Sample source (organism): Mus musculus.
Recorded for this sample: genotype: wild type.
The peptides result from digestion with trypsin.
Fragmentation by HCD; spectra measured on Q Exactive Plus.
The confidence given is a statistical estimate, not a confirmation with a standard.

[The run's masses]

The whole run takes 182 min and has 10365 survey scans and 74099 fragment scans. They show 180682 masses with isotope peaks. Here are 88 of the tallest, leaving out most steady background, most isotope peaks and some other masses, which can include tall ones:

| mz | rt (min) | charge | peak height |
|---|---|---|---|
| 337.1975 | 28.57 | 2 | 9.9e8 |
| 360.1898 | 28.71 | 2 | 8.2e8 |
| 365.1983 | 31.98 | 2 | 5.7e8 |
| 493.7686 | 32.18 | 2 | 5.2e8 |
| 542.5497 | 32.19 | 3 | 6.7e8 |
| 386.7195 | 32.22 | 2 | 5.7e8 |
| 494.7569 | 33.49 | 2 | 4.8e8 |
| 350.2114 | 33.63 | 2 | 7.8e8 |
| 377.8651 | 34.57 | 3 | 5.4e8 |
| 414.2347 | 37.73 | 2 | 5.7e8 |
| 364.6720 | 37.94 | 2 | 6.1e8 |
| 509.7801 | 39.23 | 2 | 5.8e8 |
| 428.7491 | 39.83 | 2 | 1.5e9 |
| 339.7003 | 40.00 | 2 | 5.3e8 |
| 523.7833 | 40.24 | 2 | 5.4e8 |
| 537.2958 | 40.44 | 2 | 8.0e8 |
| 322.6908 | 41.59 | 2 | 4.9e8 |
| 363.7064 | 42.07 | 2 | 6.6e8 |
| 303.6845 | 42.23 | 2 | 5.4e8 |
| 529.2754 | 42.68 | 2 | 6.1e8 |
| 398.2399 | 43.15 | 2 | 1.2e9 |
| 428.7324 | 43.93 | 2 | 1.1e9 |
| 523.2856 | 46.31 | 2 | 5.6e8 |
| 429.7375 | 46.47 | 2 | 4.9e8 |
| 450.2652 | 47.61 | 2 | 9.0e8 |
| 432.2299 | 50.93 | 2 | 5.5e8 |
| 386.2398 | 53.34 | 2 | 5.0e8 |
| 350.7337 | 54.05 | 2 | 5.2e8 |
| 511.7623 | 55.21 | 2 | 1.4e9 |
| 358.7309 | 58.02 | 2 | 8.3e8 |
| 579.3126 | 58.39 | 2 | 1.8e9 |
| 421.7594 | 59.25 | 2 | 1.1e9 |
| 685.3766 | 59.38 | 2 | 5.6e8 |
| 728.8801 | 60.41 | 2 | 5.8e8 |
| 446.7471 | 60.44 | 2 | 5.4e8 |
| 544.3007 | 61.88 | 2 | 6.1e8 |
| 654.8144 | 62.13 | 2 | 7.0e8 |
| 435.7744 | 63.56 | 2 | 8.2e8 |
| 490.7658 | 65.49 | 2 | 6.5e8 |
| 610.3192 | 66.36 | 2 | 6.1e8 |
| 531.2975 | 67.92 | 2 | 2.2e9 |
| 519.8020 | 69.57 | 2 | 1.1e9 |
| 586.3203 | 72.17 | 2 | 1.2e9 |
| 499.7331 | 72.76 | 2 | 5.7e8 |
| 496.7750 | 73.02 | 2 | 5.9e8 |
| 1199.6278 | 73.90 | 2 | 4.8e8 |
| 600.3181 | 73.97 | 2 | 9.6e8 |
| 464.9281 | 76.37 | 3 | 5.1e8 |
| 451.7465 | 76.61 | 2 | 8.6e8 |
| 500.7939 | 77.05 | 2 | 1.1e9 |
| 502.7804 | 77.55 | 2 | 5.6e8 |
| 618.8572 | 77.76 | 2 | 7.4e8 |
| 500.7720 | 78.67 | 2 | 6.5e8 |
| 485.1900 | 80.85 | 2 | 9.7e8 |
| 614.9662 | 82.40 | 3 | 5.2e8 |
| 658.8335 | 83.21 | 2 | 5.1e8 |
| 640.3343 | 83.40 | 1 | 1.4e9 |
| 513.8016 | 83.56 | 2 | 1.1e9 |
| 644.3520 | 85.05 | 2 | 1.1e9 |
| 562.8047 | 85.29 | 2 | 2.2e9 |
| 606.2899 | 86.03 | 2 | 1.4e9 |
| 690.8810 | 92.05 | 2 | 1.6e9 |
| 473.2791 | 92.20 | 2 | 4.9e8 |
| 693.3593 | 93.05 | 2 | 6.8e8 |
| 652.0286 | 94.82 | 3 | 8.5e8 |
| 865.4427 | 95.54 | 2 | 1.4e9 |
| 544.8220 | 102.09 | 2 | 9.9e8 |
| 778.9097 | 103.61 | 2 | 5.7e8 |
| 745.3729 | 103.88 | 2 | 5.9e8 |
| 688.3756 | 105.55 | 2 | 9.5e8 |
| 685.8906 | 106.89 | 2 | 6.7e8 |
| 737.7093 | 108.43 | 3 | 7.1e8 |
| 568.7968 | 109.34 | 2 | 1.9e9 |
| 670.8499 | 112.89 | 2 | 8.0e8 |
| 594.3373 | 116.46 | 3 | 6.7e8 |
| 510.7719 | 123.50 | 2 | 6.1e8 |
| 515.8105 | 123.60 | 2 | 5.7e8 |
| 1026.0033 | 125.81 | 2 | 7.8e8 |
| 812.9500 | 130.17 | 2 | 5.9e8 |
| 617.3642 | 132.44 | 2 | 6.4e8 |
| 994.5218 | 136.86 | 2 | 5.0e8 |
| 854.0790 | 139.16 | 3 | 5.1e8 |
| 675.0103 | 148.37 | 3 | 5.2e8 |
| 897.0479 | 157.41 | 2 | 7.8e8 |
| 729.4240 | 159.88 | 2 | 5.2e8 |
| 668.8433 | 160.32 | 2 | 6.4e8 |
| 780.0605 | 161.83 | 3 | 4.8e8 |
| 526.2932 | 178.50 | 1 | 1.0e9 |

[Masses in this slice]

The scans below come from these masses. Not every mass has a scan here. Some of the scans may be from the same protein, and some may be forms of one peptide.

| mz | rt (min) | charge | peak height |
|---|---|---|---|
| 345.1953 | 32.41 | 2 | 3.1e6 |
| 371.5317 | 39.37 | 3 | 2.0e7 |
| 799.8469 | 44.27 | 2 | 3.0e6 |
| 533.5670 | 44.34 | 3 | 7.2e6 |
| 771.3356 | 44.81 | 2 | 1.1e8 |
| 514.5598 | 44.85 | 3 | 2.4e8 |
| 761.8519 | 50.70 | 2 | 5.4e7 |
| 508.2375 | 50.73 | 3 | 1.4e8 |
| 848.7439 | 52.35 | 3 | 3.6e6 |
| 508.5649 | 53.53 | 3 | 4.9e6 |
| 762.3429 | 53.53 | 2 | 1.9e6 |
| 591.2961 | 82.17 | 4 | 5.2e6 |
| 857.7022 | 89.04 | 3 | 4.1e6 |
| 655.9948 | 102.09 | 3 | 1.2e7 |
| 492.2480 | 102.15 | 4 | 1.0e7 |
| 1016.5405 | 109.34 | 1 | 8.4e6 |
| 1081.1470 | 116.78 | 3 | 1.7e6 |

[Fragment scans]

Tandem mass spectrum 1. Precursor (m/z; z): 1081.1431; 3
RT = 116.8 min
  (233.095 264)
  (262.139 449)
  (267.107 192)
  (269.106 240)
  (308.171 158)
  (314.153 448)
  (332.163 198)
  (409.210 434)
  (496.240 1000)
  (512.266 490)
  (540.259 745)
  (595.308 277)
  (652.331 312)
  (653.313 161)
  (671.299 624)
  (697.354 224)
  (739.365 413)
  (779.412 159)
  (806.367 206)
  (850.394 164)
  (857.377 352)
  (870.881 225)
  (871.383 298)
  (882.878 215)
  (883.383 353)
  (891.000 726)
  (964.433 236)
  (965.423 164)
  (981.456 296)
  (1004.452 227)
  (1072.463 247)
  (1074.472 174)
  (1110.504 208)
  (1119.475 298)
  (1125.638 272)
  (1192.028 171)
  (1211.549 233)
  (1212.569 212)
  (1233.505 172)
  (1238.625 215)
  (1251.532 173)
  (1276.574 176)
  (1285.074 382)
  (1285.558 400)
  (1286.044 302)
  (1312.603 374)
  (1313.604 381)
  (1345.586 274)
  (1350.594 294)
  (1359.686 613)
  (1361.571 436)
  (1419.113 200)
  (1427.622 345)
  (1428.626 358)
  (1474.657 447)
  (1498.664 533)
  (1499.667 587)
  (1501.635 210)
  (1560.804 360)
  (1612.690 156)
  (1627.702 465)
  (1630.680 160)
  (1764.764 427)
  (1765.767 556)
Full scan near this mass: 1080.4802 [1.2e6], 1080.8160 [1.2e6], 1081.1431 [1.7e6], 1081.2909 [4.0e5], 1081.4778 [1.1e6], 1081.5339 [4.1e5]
Identified fragments: 262.139: y2+, 409.210: y3+, 496.240: y4+, 1501.635: y14+, 1630.680: y15+, 1286.044: y22++, 233.095: b2+, 332.163: b3+, 540.259: b5+, 671.299: b6+, 857.377: b7+, 1004.452: b8+, 1119.475: b9+, 1233.505: b10+, 1361.571: b11+, 1474.657: b12+, 806.367: b13++, 870.881: b14++, 314.153: b3-H2O+, 1285.558: b22-H2O++, 512.266: a5+, 308.171: internal VAH, 871.383: b14++ isotope
Rank 1: MTVAHMWFDNQIHEADTTEDQSGTSFDK (90%)
From: Sodium/potassium-transporting ATPase subunit alpha-3 (Atp1a3, Q6PIC6)

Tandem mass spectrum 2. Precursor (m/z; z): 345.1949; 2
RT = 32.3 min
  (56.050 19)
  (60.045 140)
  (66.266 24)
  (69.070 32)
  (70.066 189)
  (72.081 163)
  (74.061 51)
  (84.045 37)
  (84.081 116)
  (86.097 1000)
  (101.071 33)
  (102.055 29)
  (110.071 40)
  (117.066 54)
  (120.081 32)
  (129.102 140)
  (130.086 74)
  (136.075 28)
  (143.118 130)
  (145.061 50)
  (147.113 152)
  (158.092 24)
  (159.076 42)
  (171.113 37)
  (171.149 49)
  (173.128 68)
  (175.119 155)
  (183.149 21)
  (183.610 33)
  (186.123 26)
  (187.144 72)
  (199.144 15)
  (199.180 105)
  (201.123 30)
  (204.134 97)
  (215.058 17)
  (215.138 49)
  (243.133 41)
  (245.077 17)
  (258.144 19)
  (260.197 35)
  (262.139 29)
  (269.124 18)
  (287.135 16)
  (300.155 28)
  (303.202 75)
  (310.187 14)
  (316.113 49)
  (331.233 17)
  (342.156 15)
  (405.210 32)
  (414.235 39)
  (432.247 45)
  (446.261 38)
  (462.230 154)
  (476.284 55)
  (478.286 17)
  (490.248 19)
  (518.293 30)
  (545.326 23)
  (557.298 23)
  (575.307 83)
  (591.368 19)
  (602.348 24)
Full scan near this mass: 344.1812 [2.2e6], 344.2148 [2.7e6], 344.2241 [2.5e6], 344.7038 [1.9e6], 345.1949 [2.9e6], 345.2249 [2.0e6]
Identified fragments: 147.113: y1+, 204.134: y2+, 303.202: y3+, 432.247: y4+, 545.326: y5+, 602.348: y6+, 145.061: b2+, 258.144: b3+, 129.102: y1-H2O+, 130.086: y1-NH3+, 186.123: y2-H2O+, 414.235: y4-H2O+, 60.045: a1+, 117.066: a2+, 143.118: internal GL-CO, 171.113: internal GL, 215.138: internal LE-CO, 243.133: internal LE, 300.155: internal GLE, 72.081: V immonium, 84.045: E-H2O immonium, 84.081: K-NH3 immonium, 86.097: L/I immonium, 102.055: E immonium
Rank 1: SGLEVGK (99%)
From: Sodium/potassium-transporting ATPase subunit alpha-3 (Atp1a3, Q6PIC6)

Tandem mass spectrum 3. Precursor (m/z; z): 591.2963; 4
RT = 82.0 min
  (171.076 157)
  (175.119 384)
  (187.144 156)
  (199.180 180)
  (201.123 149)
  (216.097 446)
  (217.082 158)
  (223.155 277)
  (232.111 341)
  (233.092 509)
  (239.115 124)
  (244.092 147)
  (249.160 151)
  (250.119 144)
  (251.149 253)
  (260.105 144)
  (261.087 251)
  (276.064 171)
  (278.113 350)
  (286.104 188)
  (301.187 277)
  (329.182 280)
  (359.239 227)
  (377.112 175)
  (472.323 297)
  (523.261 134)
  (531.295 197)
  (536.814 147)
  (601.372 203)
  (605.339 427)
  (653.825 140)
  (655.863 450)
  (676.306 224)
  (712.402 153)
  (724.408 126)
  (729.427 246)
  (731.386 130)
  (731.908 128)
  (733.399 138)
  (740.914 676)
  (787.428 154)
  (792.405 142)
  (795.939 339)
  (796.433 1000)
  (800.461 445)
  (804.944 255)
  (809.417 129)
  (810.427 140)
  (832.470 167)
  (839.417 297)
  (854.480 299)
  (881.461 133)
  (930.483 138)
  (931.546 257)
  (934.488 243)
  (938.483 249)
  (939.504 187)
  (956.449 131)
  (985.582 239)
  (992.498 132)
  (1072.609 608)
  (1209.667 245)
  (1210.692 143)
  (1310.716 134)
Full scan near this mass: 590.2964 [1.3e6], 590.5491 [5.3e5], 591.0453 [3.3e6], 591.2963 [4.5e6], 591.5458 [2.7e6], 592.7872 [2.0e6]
Identified fragments: 175.119: y1+, 359.239: y3+, 472.323: y4+, 601.372: y5+, 301.187: y5++, 729.427: y6+, 800.461: y7+, 992.498: y17++, 278.113: b2+, 712.402: y6-NH3+, 796.433: y14-H2O++, 260.105: b2-H2O+, 261.087: b2-NH3+, 250.119: a2+, 377.112: internal TDC[+57.0215]
Rank 1: YNTDC[+57.0215]VQGLTHSK[+58.0055]AQEILAR (30%)
From: Sodium/potassium-transporting ATPase subunit alpha-3 (Atp1a3, Q6PIC6), if the peptide is right

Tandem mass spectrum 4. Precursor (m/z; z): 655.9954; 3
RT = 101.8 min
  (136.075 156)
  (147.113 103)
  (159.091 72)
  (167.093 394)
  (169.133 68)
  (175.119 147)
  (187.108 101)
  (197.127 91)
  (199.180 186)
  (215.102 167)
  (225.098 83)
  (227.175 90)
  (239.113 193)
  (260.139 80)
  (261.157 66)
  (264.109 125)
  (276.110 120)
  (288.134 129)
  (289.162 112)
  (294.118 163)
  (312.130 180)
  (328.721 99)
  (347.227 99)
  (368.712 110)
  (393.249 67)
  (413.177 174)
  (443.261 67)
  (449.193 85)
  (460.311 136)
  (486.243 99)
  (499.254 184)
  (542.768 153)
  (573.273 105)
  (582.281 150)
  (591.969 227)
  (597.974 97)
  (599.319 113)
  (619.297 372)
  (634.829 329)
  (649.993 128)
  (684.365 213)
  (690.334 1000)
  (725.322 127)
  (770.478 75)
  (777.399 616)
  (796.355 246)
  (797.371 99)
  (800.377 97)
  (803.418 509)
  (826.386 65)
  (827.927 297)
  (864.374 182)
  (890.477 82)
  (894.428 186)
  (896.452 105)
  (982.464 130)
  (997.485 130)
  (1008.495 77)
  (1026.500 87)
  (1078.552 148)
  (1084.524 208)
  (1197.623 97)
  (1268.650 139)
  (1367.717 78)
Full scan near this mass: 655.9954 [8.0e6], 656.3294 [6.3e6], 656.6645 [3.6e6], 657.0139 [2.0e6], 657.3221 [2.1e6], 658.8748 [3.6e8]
Identified fragments: 175.119: y1+, 289.162: y2+, 449.193: y3+, 225.098: y3++, 619.297: y5+, 690.334: y6+, 803.418: y7+, 997.485: y8+, 499.254: y8++, 1084.524: y9+, 542.768: y9++, 1197.623: y10+, 599.319: y10++, 1268.650: y11+, 634.829: y11++, 1367.717: y12+, 684.365: y12++, 777.399: y13++, 827.927: y14++, 896.452: y15++, 597.974: y15+++, 312.130: b3+, 413.177: b4+, 582.281: b10++, 294.118: b3-H2O+, 573.273: b10-H2O++, 649.993: p-H2O+++, 239.113: internal HT, 260.139: internal TW-CO, 288.134: internal TW, 159.091: W immonium
Rank 1: SSHTWVALSH[+57.0215]IAGLC[+57.0215]NR (90%)
From: Sodium/potassium-transporting ATPase subunit alpha-3 (Atp1a3, Q6PIC6)

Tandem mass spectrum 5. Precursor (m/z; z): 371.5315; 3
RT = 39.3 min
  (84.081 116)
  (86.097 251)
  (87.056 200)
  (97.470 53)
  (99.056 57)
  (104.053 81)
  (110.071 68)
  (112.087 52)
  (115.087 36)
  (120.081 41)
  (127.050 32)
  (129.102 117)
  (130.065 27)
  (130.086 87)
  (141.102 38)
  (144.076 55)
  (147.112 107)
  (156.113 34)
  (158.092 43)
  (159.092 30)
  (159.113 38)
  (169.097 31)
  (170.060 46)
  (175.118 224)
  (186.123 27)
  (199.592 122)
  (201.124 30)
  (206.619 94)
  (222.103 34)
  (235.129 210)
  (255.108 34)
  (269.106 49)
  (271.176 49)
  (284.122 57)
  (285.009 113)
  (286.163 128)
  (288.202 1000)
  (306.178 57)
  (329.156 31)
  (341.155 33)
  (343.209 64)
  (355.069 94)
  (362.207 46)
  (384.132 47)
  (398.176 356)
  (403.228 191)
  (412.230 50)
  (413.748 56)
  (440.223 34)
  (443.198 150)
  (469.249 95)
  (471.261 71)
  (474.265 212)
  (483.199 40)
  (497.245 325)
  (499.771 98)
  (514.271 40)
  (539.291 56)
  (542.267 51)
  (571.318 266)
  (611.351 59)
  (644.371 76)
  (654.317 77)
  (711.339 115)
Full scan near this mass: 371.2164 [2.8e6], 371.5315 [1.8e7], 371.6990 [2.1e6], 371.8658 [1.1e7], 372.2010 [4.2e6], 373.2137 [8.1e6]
Identified fragments: 175.118: y1+, 288.202: y2+, 403.228: y3+, 474.265: y4+, 571.318: y5+, 286.163: y5++, 413.748: y7++, 471.261: y8++, 499.771: y9++, 443.198: b4+, 222.103: b4++, 542.267: b5+, 158.092: y1-NH3+, 271.176: y2-NH3+, 87.056: a1+, 144.076: a2+, 514.271: a5+, 141.102: internal PA-CO, 169.097: internal PA, 284.122: internal PAD, 329.156: internal GDR, 86.097: L/I immonium, 112.087: R-NH3 immonium
Rank 1: [+57.0215]-GGDRVPADLR (65%) or [+57.0215]-GGDRVPADIR (20%)
Leucine and isoleucine cannot be told apart here.
From: Sodium/potassium-transporting ATPase subunit alpha-3 (Atp1a3, Q6PIC6) (or a close relative)

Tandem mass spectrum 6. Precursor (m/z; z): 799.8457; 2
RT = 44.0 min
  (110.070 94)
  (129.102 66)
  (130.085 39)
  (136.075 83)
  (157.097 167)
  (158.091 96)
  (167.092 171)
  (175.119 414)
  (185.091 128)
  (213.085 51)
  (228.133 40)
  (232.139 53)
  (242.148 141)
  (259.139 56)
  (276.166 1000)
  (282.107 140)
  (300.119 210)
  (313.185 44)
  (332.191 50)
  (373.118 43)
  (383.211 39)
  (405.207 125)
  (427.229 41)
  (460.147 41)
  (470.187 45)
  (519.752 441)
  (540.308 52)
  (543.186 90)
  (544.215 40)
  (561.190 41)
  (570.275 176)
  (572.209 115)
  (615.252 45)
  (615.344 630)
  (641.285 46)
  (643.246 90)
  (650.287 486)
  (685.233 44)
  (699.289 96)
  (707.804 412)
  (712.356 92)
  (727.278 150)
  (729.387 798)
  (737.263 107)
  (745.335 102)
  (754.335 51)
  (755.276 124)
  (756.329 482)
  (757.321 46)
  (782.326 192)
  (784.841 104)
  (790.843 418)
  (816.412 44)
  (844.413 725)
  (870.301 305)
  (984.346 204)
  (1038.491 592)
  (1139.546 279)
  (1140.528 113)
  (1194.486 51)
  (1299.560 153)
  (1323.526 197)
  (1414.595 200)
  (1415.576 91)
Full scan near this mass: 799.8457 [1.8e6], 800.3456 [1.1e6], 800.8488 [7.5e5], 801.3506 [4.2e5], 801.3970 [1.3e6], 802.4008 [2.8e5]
Identified fragments: 175.119: y1+, 276.166: y2+, 405.207: y3+, 615.344: y5+, 729.387: y6+, 844.413: y7+, 1038.491: y8+, 519.752: y8++, 1139.546: y9+, 570.275: y9++, 1299.560: y10+, 650.287: y10++, 1414.595: y11+, 707.804: y11++, 756.329: y12++, 185.091: b2+, 300.119: b3+, 460.147: b4+, 561.190: b5+, 755.276: b6+, 870.301: b7+, 984.346: b8+, 1194.486: b10+, 1323.526: b11+, 158.091: y1-NH3+, 259.139: y2-NH3+, 712.356: y6-NH3+, 641.285: y10-H2O++, 699.289: y11-NH3++, 282.107: b3-H2O+, 543.186: b5-H2O+, 737.263: b6-H2O+, 157.097: a2+, 727.278: a6+, 790.843: p-H2O++, 213.085: internal PD, 373.118: internal PDC[+57.0215], 110.070: H immonium
Rank 1: SPDC[+57.0215]TH[+57.0215]DNPLETR (90%)
From: Sodium/potassium-transporting ATPase subunit alpha-3 (Atp1a3, Q6PIC6)

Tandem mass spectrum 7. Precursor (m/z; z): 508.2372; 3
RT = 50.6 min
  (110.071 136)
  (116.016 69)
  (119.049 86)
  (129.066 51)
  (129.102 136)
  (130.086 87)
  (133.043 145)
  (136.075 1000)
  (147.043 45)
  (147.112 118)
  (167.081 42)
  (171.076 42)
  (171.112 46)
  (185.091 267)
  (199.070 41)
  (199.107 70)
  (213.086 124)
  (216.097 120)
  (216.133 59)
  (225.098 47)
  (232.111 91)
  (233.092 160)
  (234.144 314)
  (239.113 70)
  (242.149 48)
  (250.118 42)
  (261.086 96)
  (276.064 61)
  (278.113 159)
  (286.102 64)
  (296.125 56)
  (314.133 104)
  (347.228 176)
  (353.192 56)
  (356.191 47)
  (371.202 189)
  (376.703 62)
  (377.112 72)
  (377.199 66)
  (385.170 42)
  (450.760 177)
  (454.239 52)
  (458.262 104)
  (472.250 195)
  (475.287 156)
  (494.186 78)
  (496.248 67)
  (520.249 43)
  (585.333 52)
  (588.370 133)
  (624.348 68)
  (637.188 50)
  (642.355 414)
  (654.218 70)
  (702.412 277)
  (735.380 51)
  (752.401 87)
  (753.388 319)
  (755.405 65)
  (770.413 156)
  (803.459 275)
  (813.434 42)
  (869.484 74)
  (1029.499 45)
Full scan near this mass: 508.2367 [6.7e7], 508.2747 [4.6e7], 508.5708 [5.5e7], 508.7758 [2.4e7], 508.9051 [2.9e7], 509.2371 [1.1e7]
Identified fragments: 147.112: y1+, 234.144: y2+, 371.202: y3+, 472.250: y4+, 585.333: y5+, 642.355: y6+, 770.413: y7+, 869.484: y8+, 278.113: b2+, 494.186: b4+, 654.218: b5+, 129.102: y1-H2O+, 130.086: y1-NH3+, 216.133: y2-H2O+, 353.192: y3-H2O+, 454.239: y4-H2O+, 624.348: y6-H2O+, 752.401: y7-H2O+, 753.388: y7-NH3+, 376.703: y7-H2O++, 377.199: y7-NH3++, 261.086: b2-NH3+, 637.188: b5-NH3+, 250.118: a2+, 171.112: internal GL, 216.097: internal NT, 225.098: internal HS, 239.113: internal TH, 276.064: internal DC[+57.0215], 377.112: internal TDC[+57.0215], 110.071: H immonium, 133.043: C(cam) immonium, 136.075: Y immonium
Rank 1: YNTDC[+57.0215]VQGLTHSK (99%)
From: Sodium/potassium-transporting ATPase subunit alpha-3 (Atp1a3, Q6PIC6)

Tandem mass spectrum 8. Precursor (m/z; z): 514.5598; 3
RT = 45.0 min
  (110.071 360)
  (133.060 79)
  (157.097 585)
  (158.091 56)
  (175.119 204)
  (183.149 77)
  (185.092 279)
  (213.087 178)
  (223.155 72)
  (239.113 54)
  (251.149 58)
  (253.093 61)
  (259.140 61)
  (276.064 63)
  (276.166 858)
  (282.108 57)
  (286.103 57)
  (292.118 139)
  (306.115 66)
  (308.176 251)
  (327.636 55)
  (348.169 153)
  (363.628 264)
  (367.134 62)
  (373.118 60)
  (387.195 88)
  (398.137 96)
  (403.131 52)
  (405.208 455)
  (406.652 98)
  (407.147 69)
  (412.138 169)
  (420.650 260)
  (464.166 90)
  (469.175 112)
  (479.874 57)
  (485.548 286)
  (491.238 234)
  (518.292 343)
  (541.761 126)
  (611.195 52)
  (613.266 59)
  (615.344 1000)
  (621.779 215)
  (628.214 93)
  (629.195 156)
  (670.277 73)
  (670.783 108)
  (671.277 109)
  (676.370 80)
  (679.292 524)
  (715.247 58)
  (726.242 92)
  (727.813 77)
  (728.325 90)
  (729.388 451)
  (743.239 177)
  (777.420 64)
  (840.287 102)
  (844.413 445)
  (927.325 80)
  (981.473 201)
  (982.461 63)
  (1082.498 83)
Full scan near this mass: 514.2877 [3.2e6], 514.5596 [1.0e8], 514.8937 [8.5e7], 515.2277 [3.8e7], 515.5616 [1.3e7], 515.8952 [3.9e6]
Relative to scan 6, the neutral mass is about 57.02 Da lighter. The peaks in common include that scan's b2+, y1+, y2+, y3+, y5+, y6+ and y7+. Moved by the same mass, divided by the ion's charge: scan 6's b8+ to 927.325, y8+ to 981.473, y8++ to 491.238, y9++ to 541.761, y10++ to 621.779.
Identified fragments: 175.119: y1+, 276.166: y2+, 405.208: y3+, 518.292: y4+, 615.344: y5+, 308.176: y5++, 729.388: y6+, 844.413: y7+, 981.473: y8+, 491.238: y8++, 541.761: y9++, 621.779: y10++, 679.292: y11++, 727.813: y12++, 485.548: y12+++, 185.092: b2+, 407.147: b7++, 927.325: b8+, 464.166: b8++, 158.091: y1-NH3+, 259.140: y2-NH3+, 387.195: y3-H2O+, 613.266: y10-NH3++, 670.783: y11-NH3++, 282.108: b3-H2O+, 398.137: b7-H2O++, 157.097: a2+, 213.087: internal PD, 239.113: internal TH, 253.093: internal HD, 276.064: internal DC[+57.0215], 367.134: internal HDN, 373.118: internal PDC[+57.0215], 110.071: H immonium
Rank 1: SPDC[+57.0215]THDNPLETR (99%)
From: Sodium/potassium-transporting ATPase subunit alpha-3 (Atp1a3, Q6PIC6)

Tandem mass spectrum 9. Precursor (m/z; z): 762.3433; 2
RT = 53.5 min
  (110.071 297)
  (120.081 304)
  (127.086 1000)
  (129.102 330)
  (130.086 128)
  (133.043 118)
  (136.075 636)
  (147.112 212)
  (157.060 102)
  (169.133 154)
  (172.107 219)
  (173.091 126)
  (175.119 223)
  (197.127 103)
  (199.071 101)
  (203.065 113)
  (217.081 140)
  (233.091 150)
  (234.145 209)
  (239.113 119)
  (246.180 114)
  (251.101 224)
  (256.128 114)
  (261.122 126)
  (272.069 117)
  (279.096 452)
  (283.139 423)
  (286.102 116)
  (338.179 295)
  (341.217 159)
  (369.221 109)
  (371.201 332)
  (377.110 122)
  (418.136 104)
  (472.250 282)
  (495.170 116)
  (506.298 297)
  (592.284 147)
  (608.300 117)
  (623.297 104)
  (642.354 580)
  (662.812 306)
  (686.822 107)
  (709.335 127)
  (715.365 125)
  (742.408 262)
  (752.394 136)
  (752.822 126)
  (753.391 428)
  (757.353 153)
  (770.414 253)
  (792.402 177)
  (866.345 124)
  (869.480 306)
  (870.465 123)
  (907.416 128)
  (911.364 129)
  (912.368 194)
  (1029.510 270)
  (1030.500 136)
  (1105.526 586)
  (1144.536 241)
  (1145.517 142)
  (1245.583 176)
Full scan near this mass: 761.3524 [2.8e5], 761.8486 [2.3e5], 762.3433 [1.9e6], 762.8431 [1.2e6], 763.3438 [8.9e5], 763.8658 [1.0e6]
Compared with scan 7, the neutral mass is about 0.98 Da heavier. Shared peaks include that scan's y1+, y2+, y3+, y4+, y6+, y7+ and y8+. Shifted by that mass: that scan's b2+ to 279.096, b4+ to 495.170.
Identified fragments: 147.112: y1+, 234.145: y2+, 371.201: y3+, 472.250: y4+, 642.354: y6+, 770.414: y7+, 869.480: y8+, 1029.510: y9+, 1144.536: y10+, 1245.583: y11+, 623.297: y11++, 279.096: b2+, 495.170: b4+, 129.102: y1-H2O+, 130.086: y1-NH3+, 753.391: y7-NH3+, 251.101: a2+, 377.110: internal TDC[+57.0215], 110.071: H immonium, 133.043: C(cam) immonium, 136.075: Y immonium
Rank 1: YN[+0.9840]TDC[+57.0215]VQGLTHSK (98%)
From: Sodium/potassium-transporting ATPase subunit alpha-3 (Atp1a3, Q6PIC6)

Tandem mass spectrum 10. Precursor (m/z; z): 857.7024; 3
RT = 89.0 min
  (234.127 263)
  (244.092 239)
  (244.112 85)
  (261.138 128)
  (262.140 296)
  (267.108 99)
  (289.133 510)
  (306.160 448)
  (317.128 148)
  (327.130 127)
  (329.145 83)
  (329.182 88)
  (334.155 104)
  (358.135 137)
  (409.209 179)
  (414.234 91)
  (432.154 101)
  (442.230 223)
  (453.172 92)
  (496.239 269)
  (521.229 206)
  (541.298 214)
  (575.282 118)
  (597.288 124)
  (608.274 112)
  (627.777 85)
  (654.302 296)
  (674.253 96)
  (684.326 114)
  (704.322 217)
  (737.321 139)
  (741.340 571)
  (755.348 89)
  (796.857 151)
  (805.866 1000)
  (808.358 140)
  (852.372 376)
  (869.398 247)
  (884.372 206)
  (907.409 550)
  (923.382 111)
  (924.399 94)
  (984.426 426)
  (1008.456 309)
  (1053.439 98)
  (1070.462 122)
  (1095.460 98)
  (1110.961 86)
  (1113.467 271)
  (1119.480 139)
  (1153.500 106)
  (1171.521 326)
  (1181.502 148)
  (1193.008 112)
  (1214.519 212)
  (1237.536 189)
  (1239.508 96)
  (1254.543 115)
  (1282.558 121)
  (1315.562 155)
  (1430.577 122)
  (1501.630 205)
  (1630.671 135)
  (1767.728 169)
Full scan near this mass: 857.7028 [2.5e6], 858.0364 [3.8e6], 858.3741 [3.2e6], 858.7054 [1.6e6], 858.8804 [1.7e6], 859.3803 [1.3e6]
Against scan 1, the neutral mass is about 670.32 Da lighter. Recurring here: scan 1's y2+, y3+, y4+, y14+ and y15+.
Identified fragments: 262.140: y2+, 409.209: y3+, 496.239: y4+, 597.288: y5+, 654.302: y6+, 741.340: y7+, 869.398: y8+, 984.426: y9+, 1113.467: y10+, 1214.519: y11+, 1315.562: y12+, 1430.577: y13+, 1501.630: y14+, 1630.671: y15+, 1767.728: y16+, 884.372: y16++, 1119.480: y20++, 1193.008: y21++, 334.155: b2+, 1070.462: b8+, 852.372: y8-NH3+, 1095.460: y10-H2O+, 1110.961: y20-NH3++, 674.253: b5-NH3+, 924.399: b7-NH3+, 1053.439: b8-NH3+, 1239.508: b10-NH3+, 306.160: a2+, 244.092: internal DQ, 267.108: internal HE, 358.135: internal DNQ, 453.172: internal HEAD
Rank 1: WFDNQIHEADTTEDQSGTSFDK (99%)
From: Sodium/potassium-transporting ATPase subunit alpha-3 (Atp1a3, Q6PIC6)

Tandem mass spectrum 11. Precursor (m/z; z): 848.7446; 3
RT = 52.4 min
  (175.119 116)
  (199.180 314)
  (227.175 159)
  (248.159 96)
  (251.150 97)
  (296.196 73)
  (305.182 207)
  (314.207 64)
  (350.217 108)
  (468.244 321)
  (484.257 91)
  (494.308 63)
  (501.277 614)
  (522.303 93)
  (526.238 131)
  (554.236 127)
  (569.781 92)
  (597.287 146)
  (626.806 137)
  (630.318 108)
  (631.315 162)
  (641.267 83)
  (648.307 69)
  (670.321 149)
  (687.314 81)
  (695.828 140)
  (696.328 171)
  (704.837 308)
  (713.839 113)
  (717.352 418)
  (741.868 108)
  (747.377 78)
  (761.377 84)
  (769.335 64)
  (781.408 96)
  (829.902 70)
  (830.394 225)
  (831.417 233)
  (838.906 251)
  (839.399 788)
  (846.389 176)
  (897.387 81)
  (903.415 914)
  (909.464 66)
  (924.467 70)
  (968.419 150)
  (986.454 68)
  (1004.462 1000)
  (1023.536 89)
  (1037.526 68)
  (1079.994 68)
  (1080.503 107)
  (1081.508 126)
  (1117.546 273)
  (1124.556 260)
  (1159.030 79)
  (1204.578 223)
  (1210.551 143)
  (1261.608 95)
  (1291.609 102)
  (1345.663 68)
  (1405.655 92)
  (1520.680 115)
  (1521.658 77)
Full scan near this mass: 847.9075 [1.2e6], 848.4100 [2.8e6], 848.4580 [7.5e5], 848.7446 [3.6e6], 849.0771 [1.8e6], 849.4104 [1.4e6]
Identified fragments: 175.119: y1+, 501.277: y4+, 630.318: y5+, 717.352: y6+, 846.389: y7+, 903.415: y8+, 1004.462: y9+, 1117.546: y10+, 1204.578: y11+, 1291.609: y12+, 1405.655: y13+, 1520.680: y14+, 227.175: b2+, 314.207: b3+, 522.303: b5+, 986.454: y9-H2O+, 296.196: b3-H2O+, 199.180: a2+, 494.308: a5+
Rank 1: IISAHGC[+57.0215]K[+58.0055]VDNSSLTGESEPQTR (40%)
From: Sodium/potassium-transporting ATPase subunit alpha-3 (Atp1a3, Q6PIC6), if the peptide is right

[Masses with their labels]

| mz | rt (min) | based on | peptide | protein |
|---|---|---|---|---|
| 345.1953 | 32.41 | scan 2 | SGLEVGK | Atp1a3 |
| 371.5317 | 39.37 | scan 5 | [+57.0215]-GGDRVPADLR (I or L uncertain) | Atp1a3 (or a close relative) |
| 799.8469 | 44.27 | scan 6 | SPDC[+57.0215]TH[+57.0215]DNPLETR | Atp1a3 |
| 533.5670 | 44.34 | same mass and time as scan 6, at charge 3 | SPDC[+57.0215]TH[+57.0215]DNPLETR | Atp1a3 |
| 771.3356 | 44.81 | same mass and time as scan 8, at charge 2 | SPDC[+57.0215]THDNPLETR | Atp1a3 |
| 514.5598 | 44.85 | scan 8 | SPDC[+57.0215]THDNPLETR | Atp1a3 |
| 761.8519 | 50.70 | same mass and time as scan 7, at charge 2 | YNTDC[+57.0215]VQGLTHSK | Atp1a3 |
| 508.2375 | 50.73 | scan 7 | YNTDC[+57.0215]VQGLTHSK | Atp1a3 |
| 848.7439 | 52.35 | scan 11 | IISAHGC[+57.0215]K[+58.0055]VDNSSLTGESEPQTR (only a guess) | Atp1a3, if the peptide is right |
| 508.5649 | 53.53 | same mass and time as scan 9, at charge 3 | YN[+0.9840]TDC[+57.0215]VQGLTHSK | Atp1a3 |
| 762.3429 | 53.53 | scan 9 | YN[+0.9840]TDC[+57.0215]VQGLTHSK | Atp1a3 |
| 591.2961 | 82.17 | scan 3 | YNTDC[+57.0215]VQGLTHSK[+58.0055]AQEILAR (only a guess) | Atp1a3, if the peptide is right |
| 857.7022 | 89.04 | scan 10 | WFDNQIHEADTTEDQSGTSFDK | Atp1a3 |
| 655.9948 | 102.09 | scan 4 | SSHTWVALSH[+57.0215]IAGLC[+57.0215]NR | Atp1a3 |
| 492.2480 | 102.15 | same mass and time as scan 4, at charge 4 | SSHTWVALSH[+57.0215]IAGLC[+57.0215]NR | Atp1a3 |
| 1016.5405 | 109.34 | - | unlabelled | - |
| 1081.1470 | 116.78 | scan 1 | MTVAHMWFDNQIHEADTTEDQSGTSFDK | Atp1a3 |

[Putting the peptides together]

- Scans 1, 2, 4, 5, 6, 7, 8, 9 and 10: 7 peptides of Sodium/potassium-transporting ATPase subunit alpha-3 (Atp1a3, Q6PIC6). These scans cover residues 45-57, 185-194, 218-230, 265-271 and 376-420 of its 1013 residues. 1 of the peptides could also come from a close relative. Scans 3 and 11 may belong here too.